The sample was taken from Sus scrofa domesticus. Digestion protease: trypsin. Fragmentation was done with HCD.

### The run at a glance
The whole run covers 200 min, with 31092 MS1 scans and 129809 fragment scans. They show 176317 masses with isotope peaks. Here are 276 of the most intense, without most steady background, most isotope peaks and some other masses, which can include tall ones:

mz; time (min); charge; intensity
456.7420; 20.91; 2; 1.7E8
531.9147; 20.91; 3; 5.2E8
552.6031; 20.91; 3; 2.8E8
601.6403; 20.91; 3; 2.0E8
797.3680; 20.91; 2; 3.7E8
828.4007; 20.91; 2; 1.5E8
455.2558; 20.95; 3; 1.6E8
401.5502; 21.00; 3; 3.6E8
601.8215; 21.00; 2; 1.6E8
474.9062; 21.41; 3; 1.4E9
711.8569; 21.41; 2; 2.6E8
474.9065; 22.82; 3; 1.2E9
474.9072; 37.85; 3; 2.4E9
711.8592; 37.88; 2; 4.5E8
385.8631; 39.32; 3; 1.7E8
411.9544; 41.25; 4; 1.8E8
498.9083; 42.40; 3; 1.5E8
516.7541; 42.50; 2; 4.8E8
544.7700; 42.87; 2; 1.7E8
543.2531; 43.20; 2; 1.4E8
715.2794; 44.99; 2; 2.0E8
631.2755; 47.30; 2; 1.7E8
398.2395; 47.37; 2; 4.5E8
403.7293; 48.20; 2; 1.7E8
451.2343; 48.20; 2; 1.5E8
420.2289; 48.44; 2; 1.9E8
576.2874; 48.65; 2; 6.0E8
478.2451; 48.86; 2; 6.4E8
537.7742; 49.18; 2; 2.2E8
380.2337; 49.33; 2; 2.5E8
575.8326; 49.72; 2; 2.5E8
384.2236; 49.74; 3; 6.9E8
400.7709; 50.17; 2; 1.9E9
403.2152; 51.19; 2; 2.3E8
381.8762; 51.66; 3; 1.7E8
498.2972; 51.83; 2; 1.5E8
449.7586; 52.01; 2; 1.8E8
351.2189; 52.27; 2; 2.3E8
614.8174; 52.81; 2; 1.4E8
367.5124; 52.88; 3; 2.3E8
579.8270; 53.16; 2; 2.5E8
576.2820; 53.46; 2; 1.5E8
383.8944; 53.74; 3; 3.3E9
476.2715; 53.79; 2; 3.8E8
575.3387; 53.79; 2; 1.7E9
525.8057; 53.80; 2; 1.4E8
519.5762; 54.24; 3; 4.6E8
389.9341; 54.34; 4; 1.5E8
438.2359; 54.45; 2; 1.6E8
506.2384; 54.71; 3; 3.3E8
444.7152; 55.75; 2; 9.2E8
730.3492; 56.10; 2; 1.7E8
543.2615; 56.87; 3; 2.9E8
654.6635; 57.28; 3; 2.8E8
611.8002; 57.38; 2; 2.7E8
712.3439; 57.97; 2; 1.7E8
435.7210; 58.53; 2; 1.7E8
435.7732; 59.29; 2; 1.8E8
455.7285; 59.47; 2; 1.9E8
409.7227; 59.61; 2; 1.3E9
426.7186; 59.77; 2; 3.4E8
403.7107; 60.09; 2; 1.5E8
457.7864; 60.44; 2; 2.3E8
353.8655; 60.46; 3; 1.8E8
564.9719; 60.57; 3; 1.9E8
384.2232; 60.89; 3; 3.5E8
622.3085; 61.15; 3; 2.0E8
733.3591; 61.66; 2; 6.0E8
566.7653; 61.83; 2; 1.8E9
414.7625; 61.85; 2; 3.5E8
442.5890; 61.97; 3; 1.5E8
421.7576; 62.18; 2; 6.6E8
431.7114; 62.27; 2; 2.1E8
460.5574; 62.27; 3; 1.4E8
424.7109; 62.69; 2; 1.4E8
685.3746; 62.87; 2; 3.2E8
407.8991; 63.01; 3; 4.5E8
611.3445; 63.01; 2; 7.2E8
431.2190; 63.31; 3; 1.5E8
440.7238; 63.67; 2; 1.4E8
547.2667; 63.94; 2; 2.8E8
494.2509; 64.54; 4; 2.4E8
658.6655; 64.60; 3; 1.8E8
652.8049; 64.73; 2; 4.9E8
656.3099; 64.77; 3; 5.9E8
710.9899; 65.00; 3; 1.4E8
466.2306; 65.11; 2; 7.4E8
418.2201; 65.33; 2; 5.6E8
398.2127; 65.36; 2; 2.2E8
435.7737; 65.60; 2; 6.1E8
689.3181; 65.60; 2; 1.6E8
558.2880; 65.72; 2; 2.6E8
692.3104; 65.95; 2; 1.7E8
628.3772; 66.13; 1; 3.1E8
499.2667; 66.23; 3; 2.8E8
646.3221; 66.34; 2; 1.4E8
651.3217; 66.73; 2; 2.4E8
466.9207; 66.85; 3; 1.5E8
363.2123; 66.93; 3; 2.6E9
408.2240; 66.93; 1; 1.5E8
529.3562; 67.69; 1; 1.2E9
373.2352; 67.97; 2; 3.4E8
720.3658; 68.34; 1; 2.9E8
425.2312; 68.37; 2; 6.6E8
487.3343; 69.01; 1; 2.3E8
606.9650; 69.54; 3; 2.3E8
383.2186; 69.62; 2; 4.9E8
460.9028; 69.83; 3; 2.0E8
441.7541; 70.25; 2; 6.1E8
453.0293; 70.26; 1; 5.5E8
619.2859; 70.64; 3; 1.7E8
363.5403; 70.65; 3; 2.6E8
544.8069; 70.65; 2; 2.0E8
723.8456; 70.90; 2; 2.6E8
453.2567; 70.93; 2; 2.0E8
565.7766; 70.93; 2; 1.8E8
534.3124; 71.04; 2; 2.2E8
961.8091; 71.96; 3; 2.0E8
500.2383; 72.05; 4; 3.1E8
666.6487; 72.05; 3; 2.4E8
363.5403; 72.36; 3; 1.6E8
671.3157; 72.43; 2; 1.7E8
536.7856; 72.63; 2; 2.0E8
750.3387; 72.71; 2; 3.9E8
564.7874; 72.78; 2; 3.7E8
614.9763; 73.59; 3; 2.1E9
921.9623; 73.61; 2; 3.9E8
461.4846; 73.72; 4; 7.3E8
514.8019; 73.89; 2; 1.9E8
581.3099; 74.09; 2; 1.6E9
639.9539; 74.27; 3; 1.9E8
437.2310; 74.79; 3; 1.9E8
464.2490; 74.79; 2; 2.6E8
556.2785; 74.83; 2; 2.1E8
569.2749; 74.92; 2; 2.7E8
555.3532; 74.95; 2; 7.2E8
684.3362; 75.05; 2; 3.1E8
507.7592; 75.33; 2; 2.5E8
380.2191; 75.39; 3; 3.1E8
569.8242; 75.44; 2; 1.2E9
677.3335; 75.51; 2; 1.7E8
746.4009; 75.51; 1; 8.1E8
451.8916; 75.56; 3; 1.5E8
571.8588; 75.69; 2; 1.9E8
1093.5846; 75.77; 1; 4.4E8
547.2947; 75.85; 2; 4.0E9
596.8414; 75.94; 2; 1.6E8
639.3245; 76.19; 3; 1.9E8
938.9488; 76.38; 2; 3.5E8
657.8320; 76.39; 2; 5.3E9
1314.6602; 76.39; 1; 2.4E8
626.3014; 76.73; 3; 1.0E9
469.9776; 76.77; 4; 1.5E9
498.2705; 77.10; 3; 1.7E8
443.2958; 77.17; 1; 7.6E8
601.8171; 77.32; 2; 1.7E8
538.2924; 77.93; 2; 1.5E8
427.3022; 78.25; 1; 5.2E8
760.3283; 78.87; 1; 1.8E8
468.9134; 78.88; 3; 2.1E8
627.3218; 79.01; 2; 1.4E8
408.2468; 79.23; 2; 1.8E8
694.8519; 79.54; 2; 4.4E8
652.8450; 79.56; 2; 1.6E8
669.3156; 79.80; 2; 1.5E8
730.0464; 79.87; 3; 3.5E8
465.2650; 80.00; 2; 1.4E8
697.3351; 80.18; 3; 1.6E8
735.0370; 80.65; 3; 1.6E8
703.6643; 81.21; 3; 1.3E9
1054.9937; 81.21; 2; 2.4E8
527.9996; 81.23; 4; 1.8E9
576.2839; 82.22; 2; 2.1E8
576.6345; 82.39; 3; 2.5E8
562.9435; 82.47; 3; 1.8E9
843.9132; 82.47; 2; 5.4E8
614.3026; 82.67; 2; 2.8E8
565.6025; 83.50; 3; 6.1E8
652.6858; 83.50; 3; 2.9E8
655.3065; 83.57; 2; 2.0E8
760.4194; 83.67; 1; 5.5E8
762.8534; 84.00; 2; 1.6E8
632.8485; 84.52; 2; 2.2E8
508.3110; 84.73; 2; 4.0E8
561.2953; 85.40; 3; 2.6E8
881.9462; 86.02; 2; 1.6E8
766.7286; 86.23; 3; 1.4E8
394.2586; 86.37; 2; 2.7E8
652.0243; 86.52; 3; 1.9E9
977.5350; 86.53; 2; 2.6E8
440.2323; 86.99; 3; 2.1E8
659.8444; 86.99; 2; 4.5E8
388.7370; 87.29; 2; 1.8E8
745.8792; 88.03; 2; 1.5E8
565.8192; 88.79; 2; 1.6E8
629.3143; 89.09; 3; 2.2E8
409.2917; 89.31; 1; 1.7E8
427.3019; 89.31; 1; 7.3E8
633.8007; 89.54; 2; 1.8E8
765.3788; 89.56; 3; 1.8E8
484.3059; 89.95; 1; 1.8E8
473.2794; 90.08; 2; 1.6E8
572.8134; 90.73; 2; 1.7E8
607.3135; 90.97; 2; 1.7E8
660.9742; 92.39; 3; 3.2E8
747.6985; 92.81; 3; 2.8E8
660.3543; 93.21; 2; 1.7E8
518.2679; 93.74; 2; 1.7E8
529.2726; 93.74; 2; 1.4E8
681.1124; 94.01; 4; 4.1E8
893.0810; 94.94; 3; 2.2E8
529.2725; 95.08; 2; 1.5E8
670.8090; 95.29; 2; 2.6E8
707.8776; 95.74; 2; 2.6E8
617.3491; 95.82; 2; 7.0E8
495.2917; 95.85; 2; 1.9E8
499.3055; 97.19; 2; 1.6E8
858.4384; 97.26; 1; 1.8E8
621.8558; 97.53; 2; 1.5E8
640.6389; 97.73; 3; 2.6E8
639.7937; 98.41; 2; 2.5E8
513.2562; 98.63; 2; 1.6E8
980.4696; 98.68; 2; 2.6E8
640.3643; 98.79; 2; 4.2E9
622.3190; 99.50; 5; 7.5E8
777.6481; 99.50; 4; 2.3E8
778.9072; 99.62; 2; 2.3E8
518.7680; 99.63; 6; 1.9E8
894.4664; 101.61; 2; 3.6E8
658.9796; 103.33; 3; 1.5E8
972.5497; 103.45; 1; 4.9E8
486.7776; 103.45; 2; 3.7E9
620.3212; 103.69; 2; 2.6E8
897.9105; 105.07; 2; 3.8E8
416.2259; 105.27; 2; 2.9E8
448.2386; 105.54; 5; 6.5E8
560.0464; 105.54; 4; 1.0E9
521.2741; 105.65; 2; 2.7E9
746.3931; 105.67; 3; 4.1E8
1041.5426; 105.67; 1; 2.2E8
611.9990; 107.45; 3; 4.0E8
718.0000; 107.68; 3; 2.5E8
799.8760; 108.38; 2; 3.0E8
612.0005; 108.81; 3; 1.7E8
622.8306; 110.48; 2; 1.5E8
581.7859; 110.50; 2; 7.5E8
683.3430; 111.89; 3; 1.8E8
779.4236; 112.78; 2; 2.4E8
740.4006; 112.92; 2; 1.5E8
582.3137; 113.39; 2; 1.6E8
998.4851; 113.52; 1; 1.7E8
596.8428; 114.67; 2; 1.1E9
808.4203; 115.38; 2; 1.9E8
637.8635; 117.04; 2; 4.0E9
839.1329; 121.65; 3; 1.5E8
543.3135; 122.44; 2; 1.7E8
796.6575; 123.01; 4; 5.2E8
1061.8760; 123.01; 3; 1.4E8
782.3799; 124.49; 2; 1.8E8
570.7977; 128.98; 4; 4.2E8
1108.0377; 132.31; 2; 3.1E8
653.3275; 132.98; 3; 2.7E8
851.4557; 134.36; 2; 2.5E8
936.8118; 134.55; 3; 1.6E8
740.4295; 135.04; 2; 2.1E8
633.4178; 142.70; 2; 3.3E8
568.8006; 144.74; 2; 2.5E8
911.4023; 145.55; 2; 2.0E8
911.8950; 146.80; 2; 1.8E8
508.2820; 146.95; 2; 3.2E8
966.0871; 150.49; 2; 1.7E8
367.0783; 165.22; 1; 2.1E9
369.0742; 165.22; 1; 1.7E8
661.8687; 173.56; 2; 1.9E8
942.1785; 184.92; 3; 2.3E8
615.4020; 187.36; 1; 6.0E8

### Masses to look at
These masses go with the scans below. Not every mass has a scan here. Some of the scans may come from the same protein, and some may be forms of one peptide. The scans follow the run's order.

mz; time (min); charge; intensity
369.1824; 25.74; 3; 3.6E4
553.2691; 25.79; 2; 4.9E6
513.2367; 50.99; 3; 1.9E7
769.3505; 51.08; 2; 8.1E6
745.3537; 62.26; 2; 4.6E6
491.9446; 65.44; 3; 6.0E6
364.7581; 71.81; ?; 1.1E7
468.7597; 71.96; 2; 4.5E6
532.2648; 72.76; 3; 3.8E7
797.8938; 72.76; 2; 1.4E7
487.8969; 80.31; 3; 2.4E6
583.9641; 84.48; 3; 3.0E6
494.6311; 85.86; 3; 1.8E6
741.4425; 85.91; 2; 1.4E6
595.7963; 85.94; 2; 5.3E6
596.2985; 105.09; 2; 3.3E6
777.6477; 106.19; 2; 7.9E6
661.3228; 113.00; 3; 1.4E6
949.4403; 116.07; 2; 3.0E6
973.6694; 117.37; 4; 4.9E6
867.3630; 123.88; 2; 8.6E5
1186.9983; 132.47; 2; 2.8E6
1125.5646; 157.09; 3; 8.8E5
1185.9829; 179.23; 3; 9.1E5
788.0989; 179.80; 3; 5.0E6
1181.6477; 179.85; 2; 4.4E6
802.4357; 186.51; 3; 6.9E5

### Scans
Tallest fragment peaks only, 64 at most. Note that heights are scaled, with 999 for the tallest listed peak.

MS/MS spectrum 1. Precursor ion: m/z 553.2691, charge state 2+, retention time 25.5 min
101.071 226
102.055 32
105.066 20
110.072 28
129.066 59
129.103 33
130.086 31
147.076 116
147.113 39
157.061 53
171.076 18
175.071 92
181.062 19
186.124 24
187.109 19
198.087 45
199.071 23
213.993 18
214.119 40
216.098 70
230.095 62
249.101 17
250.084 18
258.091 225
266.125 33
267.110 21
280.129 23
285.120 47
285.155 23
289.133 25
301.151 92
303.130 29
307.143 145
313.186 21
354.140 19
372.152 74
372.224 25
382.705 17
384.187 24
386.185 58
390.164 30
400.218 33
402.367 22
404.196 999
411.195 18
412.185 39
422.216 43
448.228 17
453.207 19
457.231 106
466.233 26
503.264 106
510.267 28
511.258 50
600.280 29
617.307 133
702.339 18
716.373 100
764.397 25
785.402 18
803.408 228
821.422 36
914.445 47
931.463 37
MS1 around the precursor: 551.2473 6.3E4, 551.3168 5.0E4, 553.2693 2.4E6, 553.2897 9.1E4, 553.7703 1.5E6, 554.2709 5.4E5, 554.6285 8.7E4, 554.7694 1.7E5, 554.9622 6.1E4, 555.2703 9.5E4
Shortlist:
#1 SSQSVNVPC[Carbamidomethyl]K: very high, 99%
From: IgM (A0A480QMR6)
Ion assignments:
* 101.071 = imm. Q
* 129.103 = y1-H2O
* 130.086 = y1-NH3
* 147.076 = a2
* 147.113 = y1
* 157.061 = b2-H2O
* 175.071 = b2
* 186.124 = VN-CO internal
* 187.109 = SV internal
* 198.087 = SQ-H2O internal
* 214.119 = VN internal
* 216.098 = SQ internal
* 230.095 = PC[Carbamidomethyl]-CO internal
* 258.091 = PC[Carbamidomethyl] internal
* 285.120 = b3-H2O
* 289.133 = y2-H2O
* 301.151 = SVN internal
* 303.130 = b3
* 307.143 = y2
* 313.186 = VNV internal
* 372.152 = b4-H2O
* 386.185 = y3-H2O
* 390.164 = b4
* 400.218 = SVNV internal
* 404.196 = y3
* 457.231 = y8-H2O++
* 466.233 = y8++
* 503.264 = y4
* 600.280 = y5-NH3
* 617.307 = y5
* 702.339 = b7
* 716.373 = y6
* 785.402 = y7-H2O
* 803.408 = y7
* 914.445 = y8-NH3
* 931.463 = y8

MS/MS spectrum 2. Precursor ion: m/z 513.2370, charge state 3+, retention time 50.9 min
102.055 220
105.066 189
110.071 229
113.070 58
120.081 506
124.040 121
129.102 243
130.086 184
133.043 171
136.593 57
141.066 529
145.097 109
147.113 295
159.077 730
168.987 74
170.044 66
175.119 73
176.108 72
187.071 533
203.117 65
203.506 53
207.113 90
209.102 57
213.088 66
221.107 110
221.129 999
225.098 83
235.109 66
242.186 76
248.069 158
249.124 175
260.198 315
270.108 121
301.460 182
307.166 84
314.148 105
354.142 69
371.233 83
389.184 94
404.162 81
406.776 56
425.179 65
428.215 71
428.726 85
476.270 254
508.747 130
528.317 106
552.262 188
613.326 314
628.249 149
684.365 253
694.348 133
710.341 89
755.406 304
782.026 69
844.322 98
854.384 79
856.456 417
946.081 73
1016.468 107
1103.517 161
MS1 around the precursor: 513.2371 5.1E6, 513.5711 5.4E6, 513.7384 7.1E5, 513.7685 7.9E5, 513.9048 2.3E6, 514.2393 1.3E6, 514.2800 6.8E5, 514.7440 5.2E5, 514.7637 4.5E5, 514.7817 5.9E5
Shortlist:
#1 GETFSC[Carbamidomethyl]TAAHSELK: very high, 99%
From: IgM (A0A480QMR6)
Ion assignments:
* 102.055 = imm. E
* 110.071 = imm. H
* 120.081 = imm. F
* 129.102 = y1-H2O
* 130.086 = y1-NH3
* 133.043 = imm. C(cam)
* 147.113 = y1
* 159.077 = a2
* 187.071 = b2
* 207.113 = FS-CO internal
* 209.102 = AH internal
* 221.129 = TF-CO internal
* 225.098 = HS internal
* 235.109 = FS internal
* 242.186 = y2-H2O
* 248.069 = SC[Carbamidomethyl] internal
* 249.124 = TF internal
* 260.198 = y2
* 270.108 = b3-H2O
* 307.166 = y5++
* 354.142 = HSE internal
* 371.233 = y3-H2O
* 404.162 = C[Carbamidomethyl]TAA internal
* 425.179 = AHSE internal
* 428.726 = y8++
* 476.270 = y4
* 508.747 = y9++
* 552.262 = y10++
* 613.326 = y5
* 684.365 = y6
* 755.406 = y7
* 856.456 = y8
* 1016.468 = y9
* 1103.517 = y10

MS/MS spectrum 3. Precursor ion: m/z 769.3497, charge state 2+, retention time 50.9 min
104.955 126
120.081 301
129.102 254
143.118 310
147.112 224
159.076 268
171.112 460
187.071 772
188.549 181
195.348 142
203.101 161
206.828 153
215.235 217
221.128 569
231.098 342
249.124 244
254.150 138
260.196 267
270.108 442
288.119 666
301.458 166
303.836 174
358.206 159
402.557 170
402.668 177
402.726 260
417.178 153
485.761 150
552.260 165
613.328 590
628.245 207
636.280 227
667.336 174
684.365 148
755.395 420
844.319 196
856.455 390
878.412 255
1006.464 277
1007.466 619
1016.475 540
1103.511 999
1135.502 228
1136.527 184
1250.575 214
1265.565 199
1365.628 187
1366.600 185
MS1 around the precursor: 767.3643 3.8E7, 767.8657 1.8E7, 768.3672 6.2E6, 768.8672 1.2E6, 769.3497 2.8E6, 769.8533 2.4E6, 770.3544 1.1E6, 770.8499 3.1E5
The same neutral mass as scan 2, at another charge and at about the same time. Recurring here: scan 2's y2, y5, y6, y7, y8, y9, y10 and y10++.
Shortlist:
#1 GETFSC[Carbamidomethyl]TAAHSELK: very high, 99%
From: IgM (A0A480QMR6)
Ion assignments:
* 120.081 = imm. F
* 129.102 = y1-H2O
* 147.112 = y1
* 159.076 = a2
* 187.071 = b2
* 203.101 = ET-CO internal
* 221.128 = TF-CO internal
* 231.098 = ET internal
* 249.124 = TF internal
* 260.196 = y2
* 270.108 = b3-H2O
* 288.119 = b3
* 417.178 = b4-H2O
* 552.260 = y10++
* 613.328 = y5
* 667.336 = y6-NH3
* 684.365 = y6
* 755.395 = y7
* 856.455 = y8
* 1016.475 = y9
* 1103.511 = y10
* 1250.575 = y11

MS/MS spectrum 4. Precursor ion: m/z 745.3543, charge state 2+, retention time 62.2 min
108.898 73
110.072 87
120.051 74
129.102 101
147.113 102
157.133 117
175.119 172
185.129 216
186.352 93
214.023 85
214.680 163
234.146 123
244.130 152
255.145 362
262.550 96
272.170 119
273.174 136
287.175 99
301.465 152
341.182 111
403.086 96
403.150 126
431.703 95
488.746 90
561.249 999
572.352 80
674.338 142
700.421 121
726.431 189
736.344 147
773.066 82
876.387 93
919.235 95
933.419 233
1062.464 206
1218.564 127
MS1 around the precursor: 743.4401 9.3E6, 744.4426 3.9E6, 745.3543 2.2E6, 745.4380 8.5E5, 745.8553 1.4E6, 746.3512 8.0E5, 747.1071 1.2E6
Shortlist:
#1 LASGVEGSDIPDDSK: very high, 99%
From: Serine/threonine-protein kinase OSR1 (OXSR1, Q863I2)
Ion assignments:
* 129.102 = y1-H2O
* 147.113 = y1
* 157.133 = a2
* 185.129 = b2
* 234.146 = y2
* 244.130 = SGV internal
* 561.249 = y5
* 674.338 = y6
* 736.344 = prec-H2O++
* 876.387 = y8
* 933.419 = y9
* 1062.464 = y10
* 1218.564 = y12

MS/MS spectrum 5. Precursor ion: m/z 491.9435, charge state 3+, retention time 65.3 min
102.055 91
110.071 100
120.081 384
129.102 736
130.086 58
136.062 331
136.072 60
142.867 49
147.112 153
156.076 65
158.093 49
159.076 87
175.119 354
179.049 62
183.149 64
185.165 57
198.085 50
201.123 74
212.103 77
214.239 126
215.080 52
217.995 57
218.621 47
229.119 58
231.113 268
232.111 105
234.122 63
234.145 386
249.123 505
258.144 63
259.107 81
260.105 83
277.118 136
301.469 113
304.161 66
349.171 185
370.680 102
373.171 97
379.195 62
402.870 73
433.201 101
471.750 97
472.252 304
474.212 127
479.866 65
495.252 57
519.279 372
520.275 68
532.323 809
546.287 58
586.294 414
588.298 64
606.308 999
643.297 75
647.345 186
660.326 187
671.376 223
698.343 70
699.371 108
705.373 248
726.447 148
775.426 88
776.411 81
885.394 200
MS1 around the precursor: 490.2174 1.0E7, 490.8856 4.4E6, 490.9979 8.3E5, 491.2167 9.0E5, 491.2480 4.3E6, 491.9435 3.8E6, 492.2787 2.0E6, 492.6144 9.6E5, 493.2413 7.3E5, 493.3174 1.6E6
Shortlist:
#1 RTVDNIKDPLFR: very high, 99%
From: Cytoplasmic dynein 1 heavy chain 1 (A0A480ITF4)
Ion assignments:
* 120.081 = imm. F
* 158.093 = y1-NH3
* 175.119 = y1
* 471.750 = b8++
* 472.252 = b4
* 520.275 = b9++
* 532.323 = y4
* 586.294 = b5
* 647.345 = y5
* 671.376 = a6
* 699.371 = b6

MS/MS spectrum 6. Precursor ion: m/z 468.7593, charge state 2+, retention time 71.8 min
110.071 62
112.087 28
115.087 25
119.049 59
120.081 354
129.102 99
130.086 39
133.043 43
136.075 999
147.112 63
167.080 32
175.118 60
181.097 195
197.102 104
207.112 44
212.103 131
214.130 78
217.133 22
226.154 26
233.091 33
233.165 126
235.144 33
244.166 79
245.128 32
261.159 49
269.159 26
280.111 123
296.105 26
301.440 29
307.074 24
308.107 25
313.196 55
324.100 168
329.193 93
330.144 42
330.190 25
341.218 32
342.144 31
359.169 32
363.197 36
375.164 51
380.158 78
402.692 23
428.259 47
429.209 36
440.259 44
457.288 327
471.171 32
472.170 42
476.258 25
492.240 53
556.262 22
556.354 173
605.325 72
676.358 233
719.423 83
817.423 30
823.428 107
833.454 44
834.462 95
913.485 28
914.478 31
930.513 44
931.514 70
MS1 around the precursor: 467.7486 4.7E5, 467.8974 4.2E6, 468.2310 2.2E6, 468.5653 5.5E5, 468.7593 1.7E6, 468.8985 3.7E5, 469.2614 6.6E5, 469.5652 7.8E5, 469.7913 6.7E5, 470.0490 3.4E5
Shortlist:
#1 IFAIESTR: very high, 99%
From: Cytoplasmic dynein 1 heavy chain 1 (A0A480ITF4)
Ion assignments:
* 112.087 = imm. R-NH3
* 120.081 = imm. F
* 175.118 = y1
* 233.165 = a2
* 261.159 = b2
* 363.197 = y3
* 492.240 = y4
* 605.325 = y5
* 676.358 = y6
* 823.428 = y7
Probably co-isolated: YC[Carbamidomethyl]FPNYVGRPK/3 at m/z 467.56, with y1 147.112, y2 244.166, b2 324.100, y4 457.288, b3 471.171, y5 556.354, y7 833.454, y8 930.513

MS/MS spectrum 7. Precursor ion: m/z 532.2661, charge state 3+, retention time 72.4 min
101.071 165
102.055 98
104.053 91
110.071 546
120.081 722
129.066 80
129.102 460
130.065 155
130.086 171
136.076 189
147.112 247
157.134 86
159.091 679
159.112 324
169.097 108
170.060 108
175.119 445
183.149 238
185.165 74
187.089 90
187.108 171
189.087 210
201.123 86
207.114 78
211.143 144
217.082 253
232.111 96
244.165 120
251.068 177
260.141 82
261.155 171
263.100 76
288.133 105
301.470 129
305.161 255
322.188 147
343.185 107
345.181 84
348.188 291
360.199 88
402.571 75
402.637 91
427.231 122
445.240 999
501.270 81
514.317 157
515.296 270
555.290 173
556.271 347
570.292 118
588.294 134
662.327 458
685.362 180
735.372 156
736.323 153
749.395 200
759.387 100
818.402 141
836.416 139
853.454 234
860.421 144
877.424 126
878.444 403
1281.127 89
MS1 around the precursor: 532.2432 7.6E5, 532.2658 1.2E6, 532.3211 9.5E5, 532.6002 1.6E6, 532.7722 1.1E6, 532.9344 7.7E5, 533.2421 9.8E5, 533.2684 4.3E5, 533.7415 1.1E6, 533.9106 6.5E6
Shortlist:
#1 KSEGVSFTWQPSGGK: very high, 99%
From: IgM (A0A480QMR6)
Ion assignments:
* 101.071 = imm. Q
* 102.055 = imm. E
* 120.081 = imm. F
* 129.102 = y1-H2O
* 130.086 = y1-NH3
* 147.112 = y1
* 159.091 = imm. W
* 187.108 = y2-NH3
* 261.155 = y3
* 345.181 = b3
* 348.188 = y4
* 427.231 = y5-H2O
* 445.240 = y5
* 501.270 = b5
* 555.290 = y6-H2O
* 556.271 = y6-NH3
* 570.292 = b6-H2O
* 588.294 = b6
* 735.372 = b7
* 759.387 = y7
* 818.402 = b8-H2O
* 836.416 = b8
* 860.421 = y8

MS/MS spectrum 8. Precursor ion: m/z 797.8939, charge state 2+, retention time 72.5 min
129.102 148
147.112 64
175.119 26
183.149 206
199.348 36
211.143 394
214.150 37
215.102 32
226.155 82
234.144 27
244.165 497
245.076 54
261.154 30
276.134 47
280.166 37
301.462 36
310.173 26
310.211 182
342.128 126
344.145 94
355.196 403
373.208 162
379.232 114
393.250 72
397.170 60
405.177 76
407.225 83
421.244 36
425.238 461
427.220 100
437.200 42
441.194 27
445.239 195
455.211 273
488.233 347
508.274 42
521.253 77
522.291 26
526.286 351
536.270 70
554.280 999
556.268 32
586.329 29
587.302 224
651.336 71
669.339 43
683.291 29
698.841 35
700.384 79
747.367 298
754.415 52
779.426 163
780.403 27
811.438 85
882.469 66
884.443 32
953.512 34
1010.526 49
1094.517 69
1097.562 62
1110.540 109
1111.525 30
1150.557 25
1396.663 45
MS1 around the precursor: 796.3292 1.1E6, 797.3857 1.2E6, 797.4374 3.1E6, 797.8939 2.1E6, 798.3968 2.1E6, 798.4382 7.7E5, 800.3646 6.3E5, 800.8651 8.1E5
The same neutral mass as scan 7, at another charge and at about the same time. The peaks in common include scan 7's y1, y3 and y5.
Shortlist:
#1 KSEGVSFTWQPSGGK: high, 90%
From: IgM (A0A480QMR6)
Ion assignments:
* 129.102 = y1-H2O
* 147.112 = y1
* 261.154 = y3
* 445.239 = y5
* 556.268 = y6-NH3
* 1094.517 = y10
* 1150.557 = b10

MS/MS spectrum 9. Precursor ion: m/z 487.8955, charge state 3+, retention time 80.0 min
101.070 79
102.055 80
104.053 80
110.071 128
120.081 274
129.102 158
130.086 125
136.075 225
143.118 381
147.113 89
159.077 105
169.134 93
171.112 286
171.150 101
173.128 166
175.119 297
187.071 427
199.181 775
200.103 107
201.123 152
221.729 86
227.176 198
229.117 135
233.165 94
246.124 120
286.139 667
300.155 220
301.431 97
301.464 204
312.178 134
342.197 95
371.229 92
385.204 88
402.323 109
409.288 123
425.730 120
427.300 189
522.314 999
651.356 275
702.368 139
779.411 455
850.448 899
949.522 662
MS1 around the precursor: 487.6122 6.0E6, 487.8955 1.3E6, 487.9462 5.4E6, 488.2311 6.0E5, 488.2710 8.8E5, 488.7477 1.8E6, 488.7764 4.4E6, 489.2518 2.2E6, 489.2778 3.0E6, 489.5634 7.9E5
Shortlist: none found

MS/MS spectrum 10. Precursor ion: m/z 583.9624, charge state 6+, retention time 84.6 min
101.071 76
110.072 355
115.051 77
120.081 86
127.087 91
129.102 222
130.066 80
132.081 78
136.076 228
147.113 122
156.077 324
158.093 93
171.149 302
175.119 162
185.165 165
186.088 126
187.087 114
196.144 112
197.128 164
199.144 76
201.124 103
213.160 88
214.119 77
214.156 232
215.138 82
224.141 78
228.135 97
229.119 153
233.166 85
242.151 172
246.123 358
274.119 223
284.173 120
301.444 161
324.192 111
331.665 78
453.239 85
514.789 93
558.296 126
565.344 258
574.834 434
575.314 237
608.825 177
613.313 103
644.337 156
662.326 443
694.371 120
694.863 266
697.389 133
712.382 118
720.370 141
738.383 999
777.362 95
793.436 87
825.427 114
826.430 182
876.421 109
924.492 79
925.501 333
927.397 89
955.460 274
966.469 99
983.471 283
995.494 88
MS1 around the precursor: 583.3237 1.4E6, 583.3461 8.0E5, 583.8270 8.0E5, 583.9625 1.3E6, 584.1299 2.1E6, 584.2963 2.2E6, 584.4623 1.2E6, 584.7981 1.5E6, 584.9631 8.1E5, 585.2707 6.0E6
Shortlist: no confident match

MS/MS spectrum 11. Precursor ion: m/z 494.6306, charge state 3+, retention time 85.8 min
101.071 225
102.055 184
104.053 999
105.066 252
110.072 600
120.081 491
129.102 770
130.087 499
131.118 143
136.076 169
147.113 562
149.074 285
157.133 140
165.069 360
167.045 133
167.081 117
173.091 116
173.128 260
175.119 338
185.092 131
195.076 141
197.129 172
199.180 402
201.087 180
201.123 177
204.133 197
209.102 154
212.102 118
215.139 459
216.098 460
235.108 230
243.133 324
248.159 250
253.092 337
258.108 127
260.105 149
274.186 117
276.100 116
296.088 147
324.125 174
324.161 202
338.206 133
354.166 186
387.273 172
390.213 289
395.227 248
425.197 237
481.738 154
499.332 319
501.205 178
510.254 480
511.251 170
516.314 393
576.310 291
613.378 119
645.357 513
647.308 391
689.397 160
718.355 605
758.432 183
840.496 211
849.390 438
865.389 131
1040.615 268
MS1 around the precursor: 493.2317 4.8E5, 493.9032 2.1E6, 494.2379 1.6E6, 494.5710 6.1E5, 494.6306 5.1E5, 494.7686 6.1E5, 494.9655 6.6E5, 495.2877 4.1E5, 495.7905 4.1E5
Shortlist:
#1 SQIISLNLNPVRK: high, 90%
From: Polymeric immunoglobulin receptor (Q9N2H7)
Ion assignments:
* 101.071 = imm. Q
* 129.102 = y1-H2O
* 130.087 = y1-NH3
* 147.113 = y1
* 216.098 = b2
* 499.332 = y4
* 613.378 = y5
* 840.496 = y7
* 1040.615 = y9
Probably co-isolated: M[Oxidation]QELLMAHDFTK/3 at m/z 493.90, with y2 248.159, b2 276.100, y3 395.227, y4 510.254, y5 647.308, y7 849.390

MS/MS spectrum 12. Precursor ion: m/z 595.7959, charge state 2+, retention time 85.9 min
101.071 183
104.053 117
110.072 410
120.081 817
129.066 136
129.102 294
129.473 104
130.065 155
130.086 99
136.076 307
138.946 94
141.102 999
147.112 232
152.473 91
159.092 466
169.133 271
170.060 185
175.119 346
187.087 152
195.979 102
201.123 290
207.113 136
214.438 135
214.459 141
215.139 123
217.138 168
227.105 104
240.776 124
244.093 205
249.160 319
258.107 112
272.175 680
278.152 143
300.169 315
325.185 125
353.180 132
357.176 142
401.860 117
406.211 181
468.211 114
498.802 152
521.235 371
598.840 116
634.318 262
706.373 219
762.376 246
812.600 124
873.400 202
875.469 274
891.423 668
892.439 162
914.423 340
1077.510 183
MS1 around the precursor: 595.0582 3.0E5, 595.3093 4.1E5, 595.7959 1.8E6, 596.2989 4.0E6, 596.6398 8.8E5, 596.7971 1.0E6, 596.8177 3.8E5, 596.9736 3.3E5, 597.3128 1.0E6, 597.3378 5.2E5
Shortlist:
#1 IWEQIDQMK: very high, 99%
From: Cytoplasmic dynein 1 heavy chain 1 (A0A480ITF4)
Ion assignments:
* 101.071 = imm. Q
* 104.053 = imm. M
* 129.102 = y1-H2O
* 130.086 = y1-NH3
* 147.112 = y1
* 159.092 = imm. W
* 272.175 = a2
* 278.152 = y2
* 300.169 = b2
* 357.176 = QID internal
* 406.211 = y3
* 521.235 = y4
* 634.318 = y5
* 762.376 = y6
* 873.400 = y7-H2O
* 891.423 = y7
* 1077.510 = y8

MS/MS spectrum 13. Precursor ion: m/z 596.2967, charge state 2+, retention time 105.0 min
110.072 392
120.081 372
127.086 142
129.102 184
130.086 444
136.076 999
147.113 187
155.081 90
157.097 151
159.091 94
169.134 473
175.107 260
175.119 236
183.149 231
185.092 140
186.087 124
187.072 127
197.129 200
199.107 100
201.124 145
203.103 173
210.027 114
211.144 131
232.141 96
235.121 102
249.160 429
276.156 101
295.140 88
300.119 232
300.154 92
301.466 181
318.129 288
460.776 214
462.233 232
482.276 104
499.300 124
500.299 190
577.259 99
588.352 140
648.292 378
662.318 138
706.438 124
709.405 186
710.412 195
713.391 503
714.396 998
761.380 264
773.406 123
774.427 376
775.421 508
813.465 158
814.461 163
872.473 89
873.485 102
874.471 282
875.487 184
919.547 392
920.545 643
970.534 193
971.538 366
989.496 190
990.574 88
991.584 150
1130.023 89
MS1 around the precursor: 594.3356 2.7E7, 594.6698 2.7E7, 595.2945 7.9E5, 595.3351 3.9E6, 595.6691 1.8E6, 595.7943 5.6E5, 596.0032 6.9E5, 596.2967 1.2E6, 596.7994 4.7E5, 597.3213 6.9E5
Shortlist:
#1 TTDLLADWEK: very high, 99%
From: Cytoplasmic dynein 1 heavy chain 1 (A0A480ITF4)
Ion assignments:
* 129.102 = y1-H2O
* 130.086 = y1-NH3
* 147.113 = y1
* 159.091 = imm. W
* 175.107 = a2
* 185.092 = b2-H2O
* 203.103 = b2
* 276.156 = y2
* 300.119 = b3-H2O
* 300.154 = LAD internal
* 318.129 = b3
* 462.233 = y3
* 577.259 = y4
* 648.292 = y5
* 761.380 = y6
* 874.471 = y7
* 989.496 = y8

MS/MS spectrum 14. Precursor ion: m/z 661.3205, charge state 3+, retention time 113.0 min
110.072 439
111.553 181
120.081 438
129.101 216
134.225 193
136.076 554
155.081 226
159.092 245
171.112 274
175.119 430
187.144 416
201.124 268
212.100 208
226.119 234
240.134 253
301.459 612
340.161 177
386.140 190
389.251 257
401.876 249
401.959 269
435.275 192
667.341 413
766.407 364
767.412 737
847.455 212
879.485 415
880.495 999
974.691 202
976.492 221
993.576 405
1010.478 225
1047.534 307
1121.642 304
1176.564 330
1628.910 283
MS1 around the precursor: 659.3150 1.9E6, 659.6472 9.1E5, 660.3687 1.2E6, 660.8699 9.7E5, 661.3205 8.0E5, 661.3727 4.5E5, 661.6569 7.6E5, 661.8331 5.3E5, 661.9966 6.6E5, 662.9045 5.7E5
Shortlist:
#1 GTVGEPTYEAEFQHFLR at M+1: high, 90%
From: Cytoplasmic dynein 1 heavy chain 1 (A0A480ITF4)
Ion assignments:
* 110.072 = imm. H
* 120.081 = imm. F
* 136.076 = imm. Y
* 175.119 = y1
* 240.134 = b3-H2O
* 435.275 = y3
* 847.455 = y6
* 976.492 = y7
* 1047.534 = y8
* 1176.564 = y9

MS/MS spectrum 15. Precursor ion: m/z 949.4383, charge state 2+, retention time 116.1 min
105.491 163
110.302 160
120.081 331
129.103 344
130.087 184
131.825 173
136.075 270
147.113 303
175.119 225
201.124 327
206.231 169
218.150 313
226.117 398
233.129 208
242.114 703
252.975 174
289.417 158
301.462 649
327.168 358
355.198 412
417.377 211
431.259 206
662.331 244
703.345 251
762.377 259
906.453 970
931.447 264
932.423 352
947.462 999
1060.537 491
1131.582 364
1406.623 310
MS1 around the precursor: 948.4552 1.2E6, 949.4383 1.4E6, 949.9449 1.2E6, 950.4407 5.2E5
Shortlist:
#1 GSVTFDC[Carbamidomethyl]ALGQEMANVAK: high, 90%
From: Polymeric immunoglobulin receptor (Q9N2H7)
Ion assignments:
* 120.081 = imm. F
* 129.103 = y1-H2O
* 130.087 = y1-NH3
* 147.113 = y1
* 201.124 = y2-NH3
* 218.150 = y2
* 226.117 = b3-H2O
* 327.168 = b4-H2O
* 431.259 = y4
* 762.377 = y7
* 947.462 = y9
* 1060.537 = y10
* 1131.582 = y11
* 1406.623 = y13

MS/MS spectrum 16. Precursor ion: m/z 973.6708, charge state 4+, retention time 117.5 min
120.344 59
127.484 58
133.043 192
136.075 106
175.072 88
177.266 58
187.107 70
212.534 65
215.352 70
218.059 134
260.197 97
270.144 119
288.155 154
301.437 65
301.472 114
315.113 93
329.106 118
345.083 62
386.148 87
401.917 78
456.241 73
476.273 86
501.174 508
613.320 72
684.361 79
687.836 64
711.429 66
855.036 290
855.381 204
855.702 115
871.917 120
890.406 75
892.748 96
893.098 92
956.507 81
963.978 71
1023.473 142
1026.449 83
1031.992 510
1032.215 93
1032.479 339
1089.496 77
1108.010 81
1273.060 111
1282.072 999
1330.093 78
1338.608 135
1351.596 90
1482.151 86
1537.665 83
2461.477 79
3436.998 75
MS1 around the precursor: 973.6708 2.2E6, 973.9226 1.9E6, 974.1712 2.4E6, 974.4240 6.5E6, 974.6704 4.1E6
Against scan 2, this peptide measures about 2353.96 Da heavier. Recurring here: scan 2's y2, y4, y5 and y6.
Shortlist:
#1 DSC[Carbamidomethyl]GC[Carbamidomethyl]YSVSSILPGC[Carbamidomethyl]ADPWNKGETFSC[Carbamidomethyl]TAAHSELK: high, 90%
From: IgM (A0A480QMR6)
Ion assignments:
* 133.043 = imm. C(cam)
* 136.075 = imm. Y
* 175.072 = a2
* 187.107 = SV internal
* 218.059 = C[Carbamidomethyl]G internal
* 260.197 = y2
* 270.144 = SSI-H2O internal
* 288.155 = SSI internal
* 315.113 = PGC[Carbamidomethyl] internal
* 345.083 = b3-H2O
* 386.148 = PGC[Carbamidomethyl]A internal
* 476.273 = y4
* 501.174 = PGC[Carbamidomethyl]AD internal
* 613.320 = y5
* 684.361 = y6
* 855.036 = y23+++
* 890.406 = y16++
* 892.748 = y24+++
* 1023.473 = y18-NH3++
* 1031.992 = y18++
* 1089.496 = y19++
* 1273.060 = y23-H2O++
* 1282.072 = y23++
* 1330.093 = y24-NH3++
* 1338.608 = y24++
* 1537.665 = y14

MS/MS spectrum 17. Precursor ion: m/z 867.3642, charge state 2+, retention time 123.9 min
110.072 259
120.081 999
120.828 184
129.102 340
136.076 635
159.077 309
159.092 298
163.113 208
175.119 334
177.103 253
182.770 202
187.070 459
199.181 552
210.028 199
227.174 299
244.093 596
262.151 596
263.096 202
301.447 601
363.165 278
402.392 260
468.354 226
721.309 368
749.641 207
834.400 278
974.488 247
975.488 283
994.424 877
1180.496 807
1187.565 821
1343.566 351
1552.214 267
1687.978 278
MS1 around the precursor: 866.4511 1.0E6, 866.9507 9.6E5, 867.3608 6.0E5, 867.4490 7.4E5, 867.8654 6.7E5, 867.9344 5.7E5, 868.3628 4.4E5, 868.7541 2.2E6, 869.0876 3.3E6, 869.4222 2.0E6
Shortlist:
#1 DAGFYWC[Carbamidomethyl]LTNEDSR: very high, 99%
From: Polymeric immunoglobulin receptor (Q9N2H7)
Ion assignments:
* 120.081 = imm. F
* 136.076 = imm. Y
* 159.077 = a2
* 159.092 = imm. W
* 175.119 = y1
* 187.070 = b2
* 244.093 = b3
* 262.151 = y2
* 721.309 = y6
* 834.400 = y7
* 994.424 = y8
* 1180.496 = y9
* 1343.566 = y10

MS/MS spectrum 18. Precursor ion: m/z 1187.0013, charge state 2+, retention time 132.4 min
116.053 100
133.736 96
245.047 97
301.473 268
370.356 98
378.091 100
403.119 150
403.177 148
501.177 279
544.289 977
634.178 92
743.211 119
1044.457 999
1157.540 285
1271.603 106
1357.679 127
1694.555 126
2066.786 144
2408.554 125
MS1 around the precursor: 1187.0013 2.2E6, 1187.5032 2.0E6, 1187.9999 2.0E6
Shortlist:
#1 DSC[Carbamidomethyl]GC[Carbamidomethyl]YSVSSILPGC[Carbamidomethyl]ADPWNK: high, 90%
From: IgM (A0A480QMR6)
Ion assignments:
* 378.091 = C[Carbamidomethyl]GC[Carbamidomethyl] internal
* 501.177 = PGC[Carbamidomethyl]AD internal
* 544.289 = y4
* 743.211 = b6
* 1044.457 = y9
* 1157.540 = y10

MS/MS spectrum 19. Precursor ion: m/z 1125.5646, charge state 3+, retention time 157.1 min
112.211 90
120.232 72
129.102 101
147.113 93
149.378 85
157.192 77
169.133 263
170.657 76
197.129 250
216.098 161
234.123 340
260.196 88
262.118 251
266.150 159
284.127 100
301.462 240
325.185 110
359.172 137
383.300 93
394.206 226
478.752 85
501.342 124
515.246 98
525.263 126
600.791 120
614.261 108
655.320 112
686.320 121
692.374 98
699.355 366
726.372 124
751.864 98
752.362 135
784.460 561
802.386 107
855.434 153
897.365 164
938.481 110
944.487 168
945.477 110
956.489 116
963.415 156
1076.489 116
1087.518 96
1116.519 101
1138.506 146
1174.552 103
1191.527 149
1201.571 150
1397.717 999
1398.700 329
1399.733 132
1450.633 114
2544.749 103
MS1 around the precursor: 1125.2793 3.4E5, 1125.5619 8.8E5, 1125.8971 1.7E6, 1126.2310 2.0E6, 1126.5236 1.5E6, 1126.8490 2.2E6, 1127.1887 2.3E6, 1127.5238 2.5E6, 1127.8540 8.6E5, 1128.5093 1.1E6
Shortlist:
#1 NFPPAQAGGLYTMSSQLTLPVEQC[Carbamidomethyl]PADQILK: high, 90%
From: IgM (A0A480QMR6)
Ion assignments:
* 129.102 = y1-H2O
* 147.113 = y1
* 234.123 = a2
* 260.196 = y2
* 262.118 = b2
* 266.150 = PPA internal
* 284.127 = PAD internal
* 359.172 = b3
* 394.206 = PPAQ internal
* 501.342 = y4
* 525.263 = PADQI internal
* 614.261 = PVEQC[Carbamidomethyl] internal
* 655.320 = b6
* 699.355 = y12++
* 784.460 = y7
* 944.487 = y8
* 1201.571 = y10
* 1397.717 = y12

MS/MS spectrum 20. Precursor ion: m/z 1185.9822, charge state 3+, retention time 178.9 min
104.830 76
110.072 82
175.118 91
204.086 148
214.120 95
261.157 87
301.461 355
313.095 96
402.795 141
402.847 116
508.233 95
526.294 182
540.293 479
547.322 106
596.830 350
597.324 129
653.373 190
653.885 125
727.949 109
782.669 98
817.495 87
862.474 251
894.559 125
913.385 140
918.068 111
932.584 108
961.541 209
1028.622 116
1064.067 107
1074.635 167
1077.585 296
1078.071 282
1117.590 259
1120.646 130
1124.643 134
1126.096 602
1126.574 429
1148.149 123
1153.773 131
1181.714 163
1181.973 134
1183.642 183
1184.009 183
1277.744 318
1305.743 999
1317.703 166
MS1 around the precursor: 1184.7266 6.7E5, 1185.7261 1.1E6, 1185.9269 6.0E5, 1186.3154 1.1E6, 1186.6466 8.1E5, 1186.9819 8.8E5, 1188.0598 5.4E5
Shortlist:
#1 VNTFRPQVHLLPPPSEELALNELVTLTC[Carbamidomethyl]LVR: high, 90%
From: IgM (A0A480QMR6)
Ion assignments:
* 110.072 = imm. H
* 175.118 = y1
* 214.120 = b2
* 540.293 = b9++
* 596.830 = b10++
* 653.373 = b11++
* 862.474 = y7
* 961.541 = y8
* 1074.635 = y9
* 1077.585 = y19++
* 1117.590 = y20-NH3++
* 1126.096 = y20++
* 1277.744 = a11
* 1305.743 = b11
* 1317.703 = y11

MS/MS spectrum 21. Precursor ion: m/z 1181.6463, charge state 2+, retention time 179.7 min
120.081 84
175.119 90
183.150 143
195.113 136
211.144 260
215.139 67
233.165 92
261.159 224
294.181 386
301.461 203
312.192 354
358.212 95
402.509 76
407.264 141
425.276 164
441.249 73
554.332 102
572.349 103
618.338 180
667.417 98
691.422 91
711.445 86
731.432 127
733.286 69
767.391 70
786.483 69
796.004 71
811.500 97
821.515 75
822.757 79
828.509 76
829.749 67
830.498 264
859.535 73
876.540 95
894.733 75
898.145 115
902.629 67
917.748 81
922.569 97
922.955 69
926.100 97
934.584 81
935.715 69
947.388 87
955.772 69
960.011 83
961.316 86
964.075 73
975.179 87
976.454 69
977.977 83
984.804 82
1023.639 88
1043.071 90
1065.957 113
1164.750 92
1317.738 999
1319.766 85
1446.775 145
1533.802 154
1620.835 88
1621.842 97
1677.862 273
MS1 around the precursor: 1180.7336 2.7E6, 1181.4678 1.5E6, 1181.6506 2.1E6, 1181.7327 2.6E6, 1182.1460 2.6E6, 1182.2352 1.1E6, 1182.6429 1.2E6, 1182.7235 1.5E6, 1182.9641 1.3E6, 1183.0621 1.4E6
Shortlist:
#1 IFPLTLGSSEPAGYVVIAC[Carbamidomethyl]LVR: very high, 99%
From: IgM (A0A480QMR6)
Ion assignments:
* 120.081 = imm. F
* 175.119 = y1
* 233.165 = a2
* 261.159 = b2
* 294.181 = PLT-H2O internal
* 312.192 = PLT internal
* 358.212 = b3
* 425.276 = PLTL internal
* 554.332 = b5-H2O
* 572.349 = b5
* 618.338 = y5
* 667.417 = b6-H2O
* 731.432 = y6
* 830.498 = y7
* 1043.071 = y20-NH3++
* 1317.738 = y12
* 1446.775 = y13
* 1533.802 = y14
* 1620.835 = y15
* 1621.842 = y15 isotope
* 1677.862 = y16

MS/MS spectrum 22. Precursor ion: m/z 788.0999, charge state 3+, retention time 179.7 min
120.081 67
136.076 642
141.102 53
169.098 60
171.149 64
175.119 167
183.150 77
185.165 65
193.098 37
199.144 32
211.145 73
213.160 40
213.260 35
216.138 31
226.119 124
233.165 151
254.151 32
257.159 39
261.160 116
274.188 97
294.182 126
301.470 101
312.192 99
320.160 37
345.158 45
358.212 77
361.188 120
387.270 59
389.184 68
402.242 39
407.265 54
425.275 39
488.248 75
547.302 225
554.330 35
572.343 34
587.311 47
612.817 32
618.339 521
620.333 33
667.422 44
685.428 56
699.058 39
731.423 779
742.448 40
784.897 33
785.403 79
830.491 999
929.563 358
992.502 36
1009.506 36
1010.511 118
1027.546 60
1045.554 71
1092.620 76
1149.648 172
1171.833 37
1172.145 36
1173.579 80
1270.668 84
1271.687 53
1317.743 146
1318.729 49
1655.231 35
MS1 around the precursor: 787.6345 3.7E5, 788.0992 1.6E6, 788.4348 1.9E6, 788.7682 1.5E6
Same neutral mass as scan 21, at another charge and at about the same time. Shared peaks include scan 21's b2, b3, b5, y1, y5, y6, y7 and y12.
Shortlist:
#1 IFPLTLGSSEPAGYVVIAC[Carbamidomethyl]LVR: very high, 99%
From: IgM (A0A480QMR6)
Ion assignments:
* 120.081 = imm. F
* 136.076 = imm. Y
* 141.102 = PA-CO internal
* 169.098 = PA internal
* 171.149 = VV-CO internal
* 175.119 = y1
* 183.150 = PL-CO internal
* 185.165 = VI-CO internal
* 199.144 = VV internal
* 211.145 = PL internal
* 213.160 = VI internal
* 226.119 = PAG internal
* 233.165 = a2
* 257.159 = y2-NH3
* 261.160 = b2
* 274.188 = y2
* 294.182 = PLT-H2O internal
* 312.192 = PLT internal
* 320.160 = GYV internal
* 345.158 = IAC[Carbamidomethyl] internal
* 358.212 = b3
* 387.270 = y3
* 389.184 = PAGY internal
* 425.275 = PLTL internal
* 488.248 = PAGYV internal
* 547.302 = y4
* 554.330 = b5-H2O
* 572.343 = b5
* 618.339 = y5
* 667.422 = b6-H2O
* 685.428 = b6
* 731.423 = y6
* 742.448 = b7
* 830.491 = y7
* 929.563 = y8
* 1027.546 = b10-H2O
* 1045.554 = b10
* 1092.620 = y9
* 1149.648 = y10
* 1270.668 = b13
* 1317.743 = y12

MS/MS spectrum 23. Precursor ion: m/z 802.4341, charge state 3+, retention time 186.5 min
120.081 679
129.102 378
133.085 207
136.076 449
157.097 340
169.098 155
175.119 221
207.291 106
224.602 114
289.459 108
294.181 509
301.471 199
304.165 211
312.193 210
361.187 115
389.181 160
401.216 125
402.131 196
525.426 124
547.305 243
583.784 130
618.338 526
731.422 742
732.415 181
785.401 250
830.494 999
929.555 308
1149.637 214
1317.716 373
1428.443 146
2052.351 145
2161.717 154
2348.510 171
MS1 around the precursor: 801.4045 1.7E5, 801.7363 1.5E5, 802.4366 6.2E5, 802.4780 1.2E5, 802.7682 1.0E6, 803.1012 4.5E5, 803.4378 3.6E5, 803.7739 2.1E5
Against scan 21, this peptide measures about 43.00 Da heavier. Shared peaks include that scan's y1, y5, y6, y7 and y12. Moved by the same mass: scan 21's b2 to 304.165, b3 to 401.216.
Shortlist:
#1 [Carbamyl]-IFPLTLGSSEPAGYVVIAC[Carbamidomethyl]LVR: high, 90%
From: IgM (A0A480QMR6)
Ion assignments:
* 120.081 = imm. F
* 129.102 = a1
* 136.076 = imm. Y
* 157.097 = b1
* 169.098 = PA internal
* 175.119 = y1
* 294.181 = PLT-H2O internal
* 304.165 = b2
* 312.193 = PLT internal
* 389.181 = PAGY internal
* 401.216 = b3
* 547.305 = y4
* 618.338 = y5
* 731.422 = y6
* 830.494 = y7
* 929.555 = y8
* 1149.637 = y10
* 1317.716 = y12

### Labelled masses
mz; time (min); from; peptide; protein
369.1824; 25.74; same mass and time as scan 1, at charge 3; SSQSVNVPC[Carbamidomethyl]K; IgM (A0A480QMR6)
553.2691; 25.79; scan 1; SSQSVNVPC[Carbamidomethyl]K; IgM (A0A480QMR6)
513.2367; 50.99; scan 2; GETFSC[Carbamidomethyl]TAAHSELK; IgM (A0A480QMR6)
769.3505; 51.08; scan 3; GETFSC[Carbamidomethyl]TAAHSELK; IgM (A0A480QMR6)
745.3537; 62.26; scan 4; LASGVEGSDIPDDSK; OXSR1
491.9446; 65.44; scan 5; RTVDNIKDPLFR; Cytoplasmic dynein 1 heavy chain 1 (A0A480ITF4)
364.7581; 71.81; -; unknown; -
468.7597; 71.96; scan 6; IFAIESTR; Cytoplasmic dynein 1 heavy chain 1 (A0A480ITF4)
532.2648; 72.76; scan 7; KSEGVSFTWQPSGGK; IgM (A0A480QMR6)
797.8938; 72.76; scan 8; KSEGVSFTWQPSGGK; IgM (A0A480QMR6)
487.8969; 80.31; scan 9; unknown; -
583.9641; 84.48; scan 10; unknown; -
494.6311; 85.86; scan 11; SQIISLNLNPVRK; Polymeric immunoglobulin receptor (Q9N2H7)
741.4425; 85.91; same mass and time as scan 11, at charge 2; SQIISLNLNPVRK; Polymeric immunoglobulin receptor (Q9N2H7)
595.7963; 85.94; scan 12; IWEQIDQMK; Cytoplasmic dynein 1 heavy chain 1 (A0A480ITF4)
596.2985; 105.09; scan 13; TTDLLADWEK; Cytoplasmic dynein 1 heavy chain 1 (A0A480ITF4)
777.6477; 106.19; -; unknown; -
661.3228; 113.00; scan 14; GTVGEPTYEAEFQHFLR at M+1; Cytoplasmic dynein 1 heavy chain 1 (A0A480ITF4)
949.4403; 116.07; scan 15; GSVTFDC[Carbamidomethyl]ALGQEMANVAK; Polymeric immunoglobulin receptor (Q9N2H7)
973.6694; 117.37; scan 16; DSC[Carbamidomethyl]GC[Carbamidomethyl]YSVSSILPGC[Carbamidomethyl]ADPWNKGETFSC[Carbamidomethyl]TAAHSELK; IgM (A0A480QMR6)
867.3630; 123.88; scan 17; DAGFYWC[Carbamidomethyl]LTNEDSR; Polymeric immunoglobulin receptor (Q9N2H7)
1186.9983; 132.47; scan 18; DSC[Carbamidomethyl]GC[Carbamidomethyl]YSVSSILPGC[Carbamidomethyl]ADPWNK; IgM (A0A480QMR6)
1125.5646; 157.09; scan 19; NFPPAQAGGLYTMSSQLTLPVEQC[Carbamidomethyl]PADQILK; IgM (A0A480QMR6)
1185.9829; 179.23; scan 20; VNTFRPQVHLLPPPSEELALNELVTLTC[Carbamidomethyl]LVR; IgM (A0A480QMR6)
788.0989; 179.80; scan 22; IFPLTLGSSEPAGYVVIAC[Carbamidomethyl]LVR; IgM (A0A480QMR6)
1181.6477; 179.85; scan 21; IFPLTLGSSEPAGYVVIAC[Carbamidomethyl]LVR; IgM (A0A480QMR6)
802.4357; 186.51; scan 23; [Carbamyl]-IFPLTLGSSEPAGYVVIAC[Carbamidomethyl]LVR; IgM (A0A480QMR6)

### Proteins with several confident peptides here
- Scans 1, 2, 3, 7, 8, 16, 18, 19, 20, 21, 22 and 23: 8 peptides of IgM (A0A480QMR6). These scans cover residues 47-68, 91-121, 130-139, 181-195, 205-239 and 251-281 of its 381 residues.
- Scans 5, 6, 12, 13 and 14: 5 peptides of Cytoplasmic dynein 1 heavy chain 1 (A0A480ITF4). These scans cover residues 737-744, 1274-1283, 1359-1367, 3914-3930 and 4420-4431 of its 4666 residues.
- Scans 11, 15 and 17: 3 peptides of Polymeric immunoglobulin receptor (Q9N2H7). These scans cover residues 247-264, 430-443 and 519-531 of its 758 residues.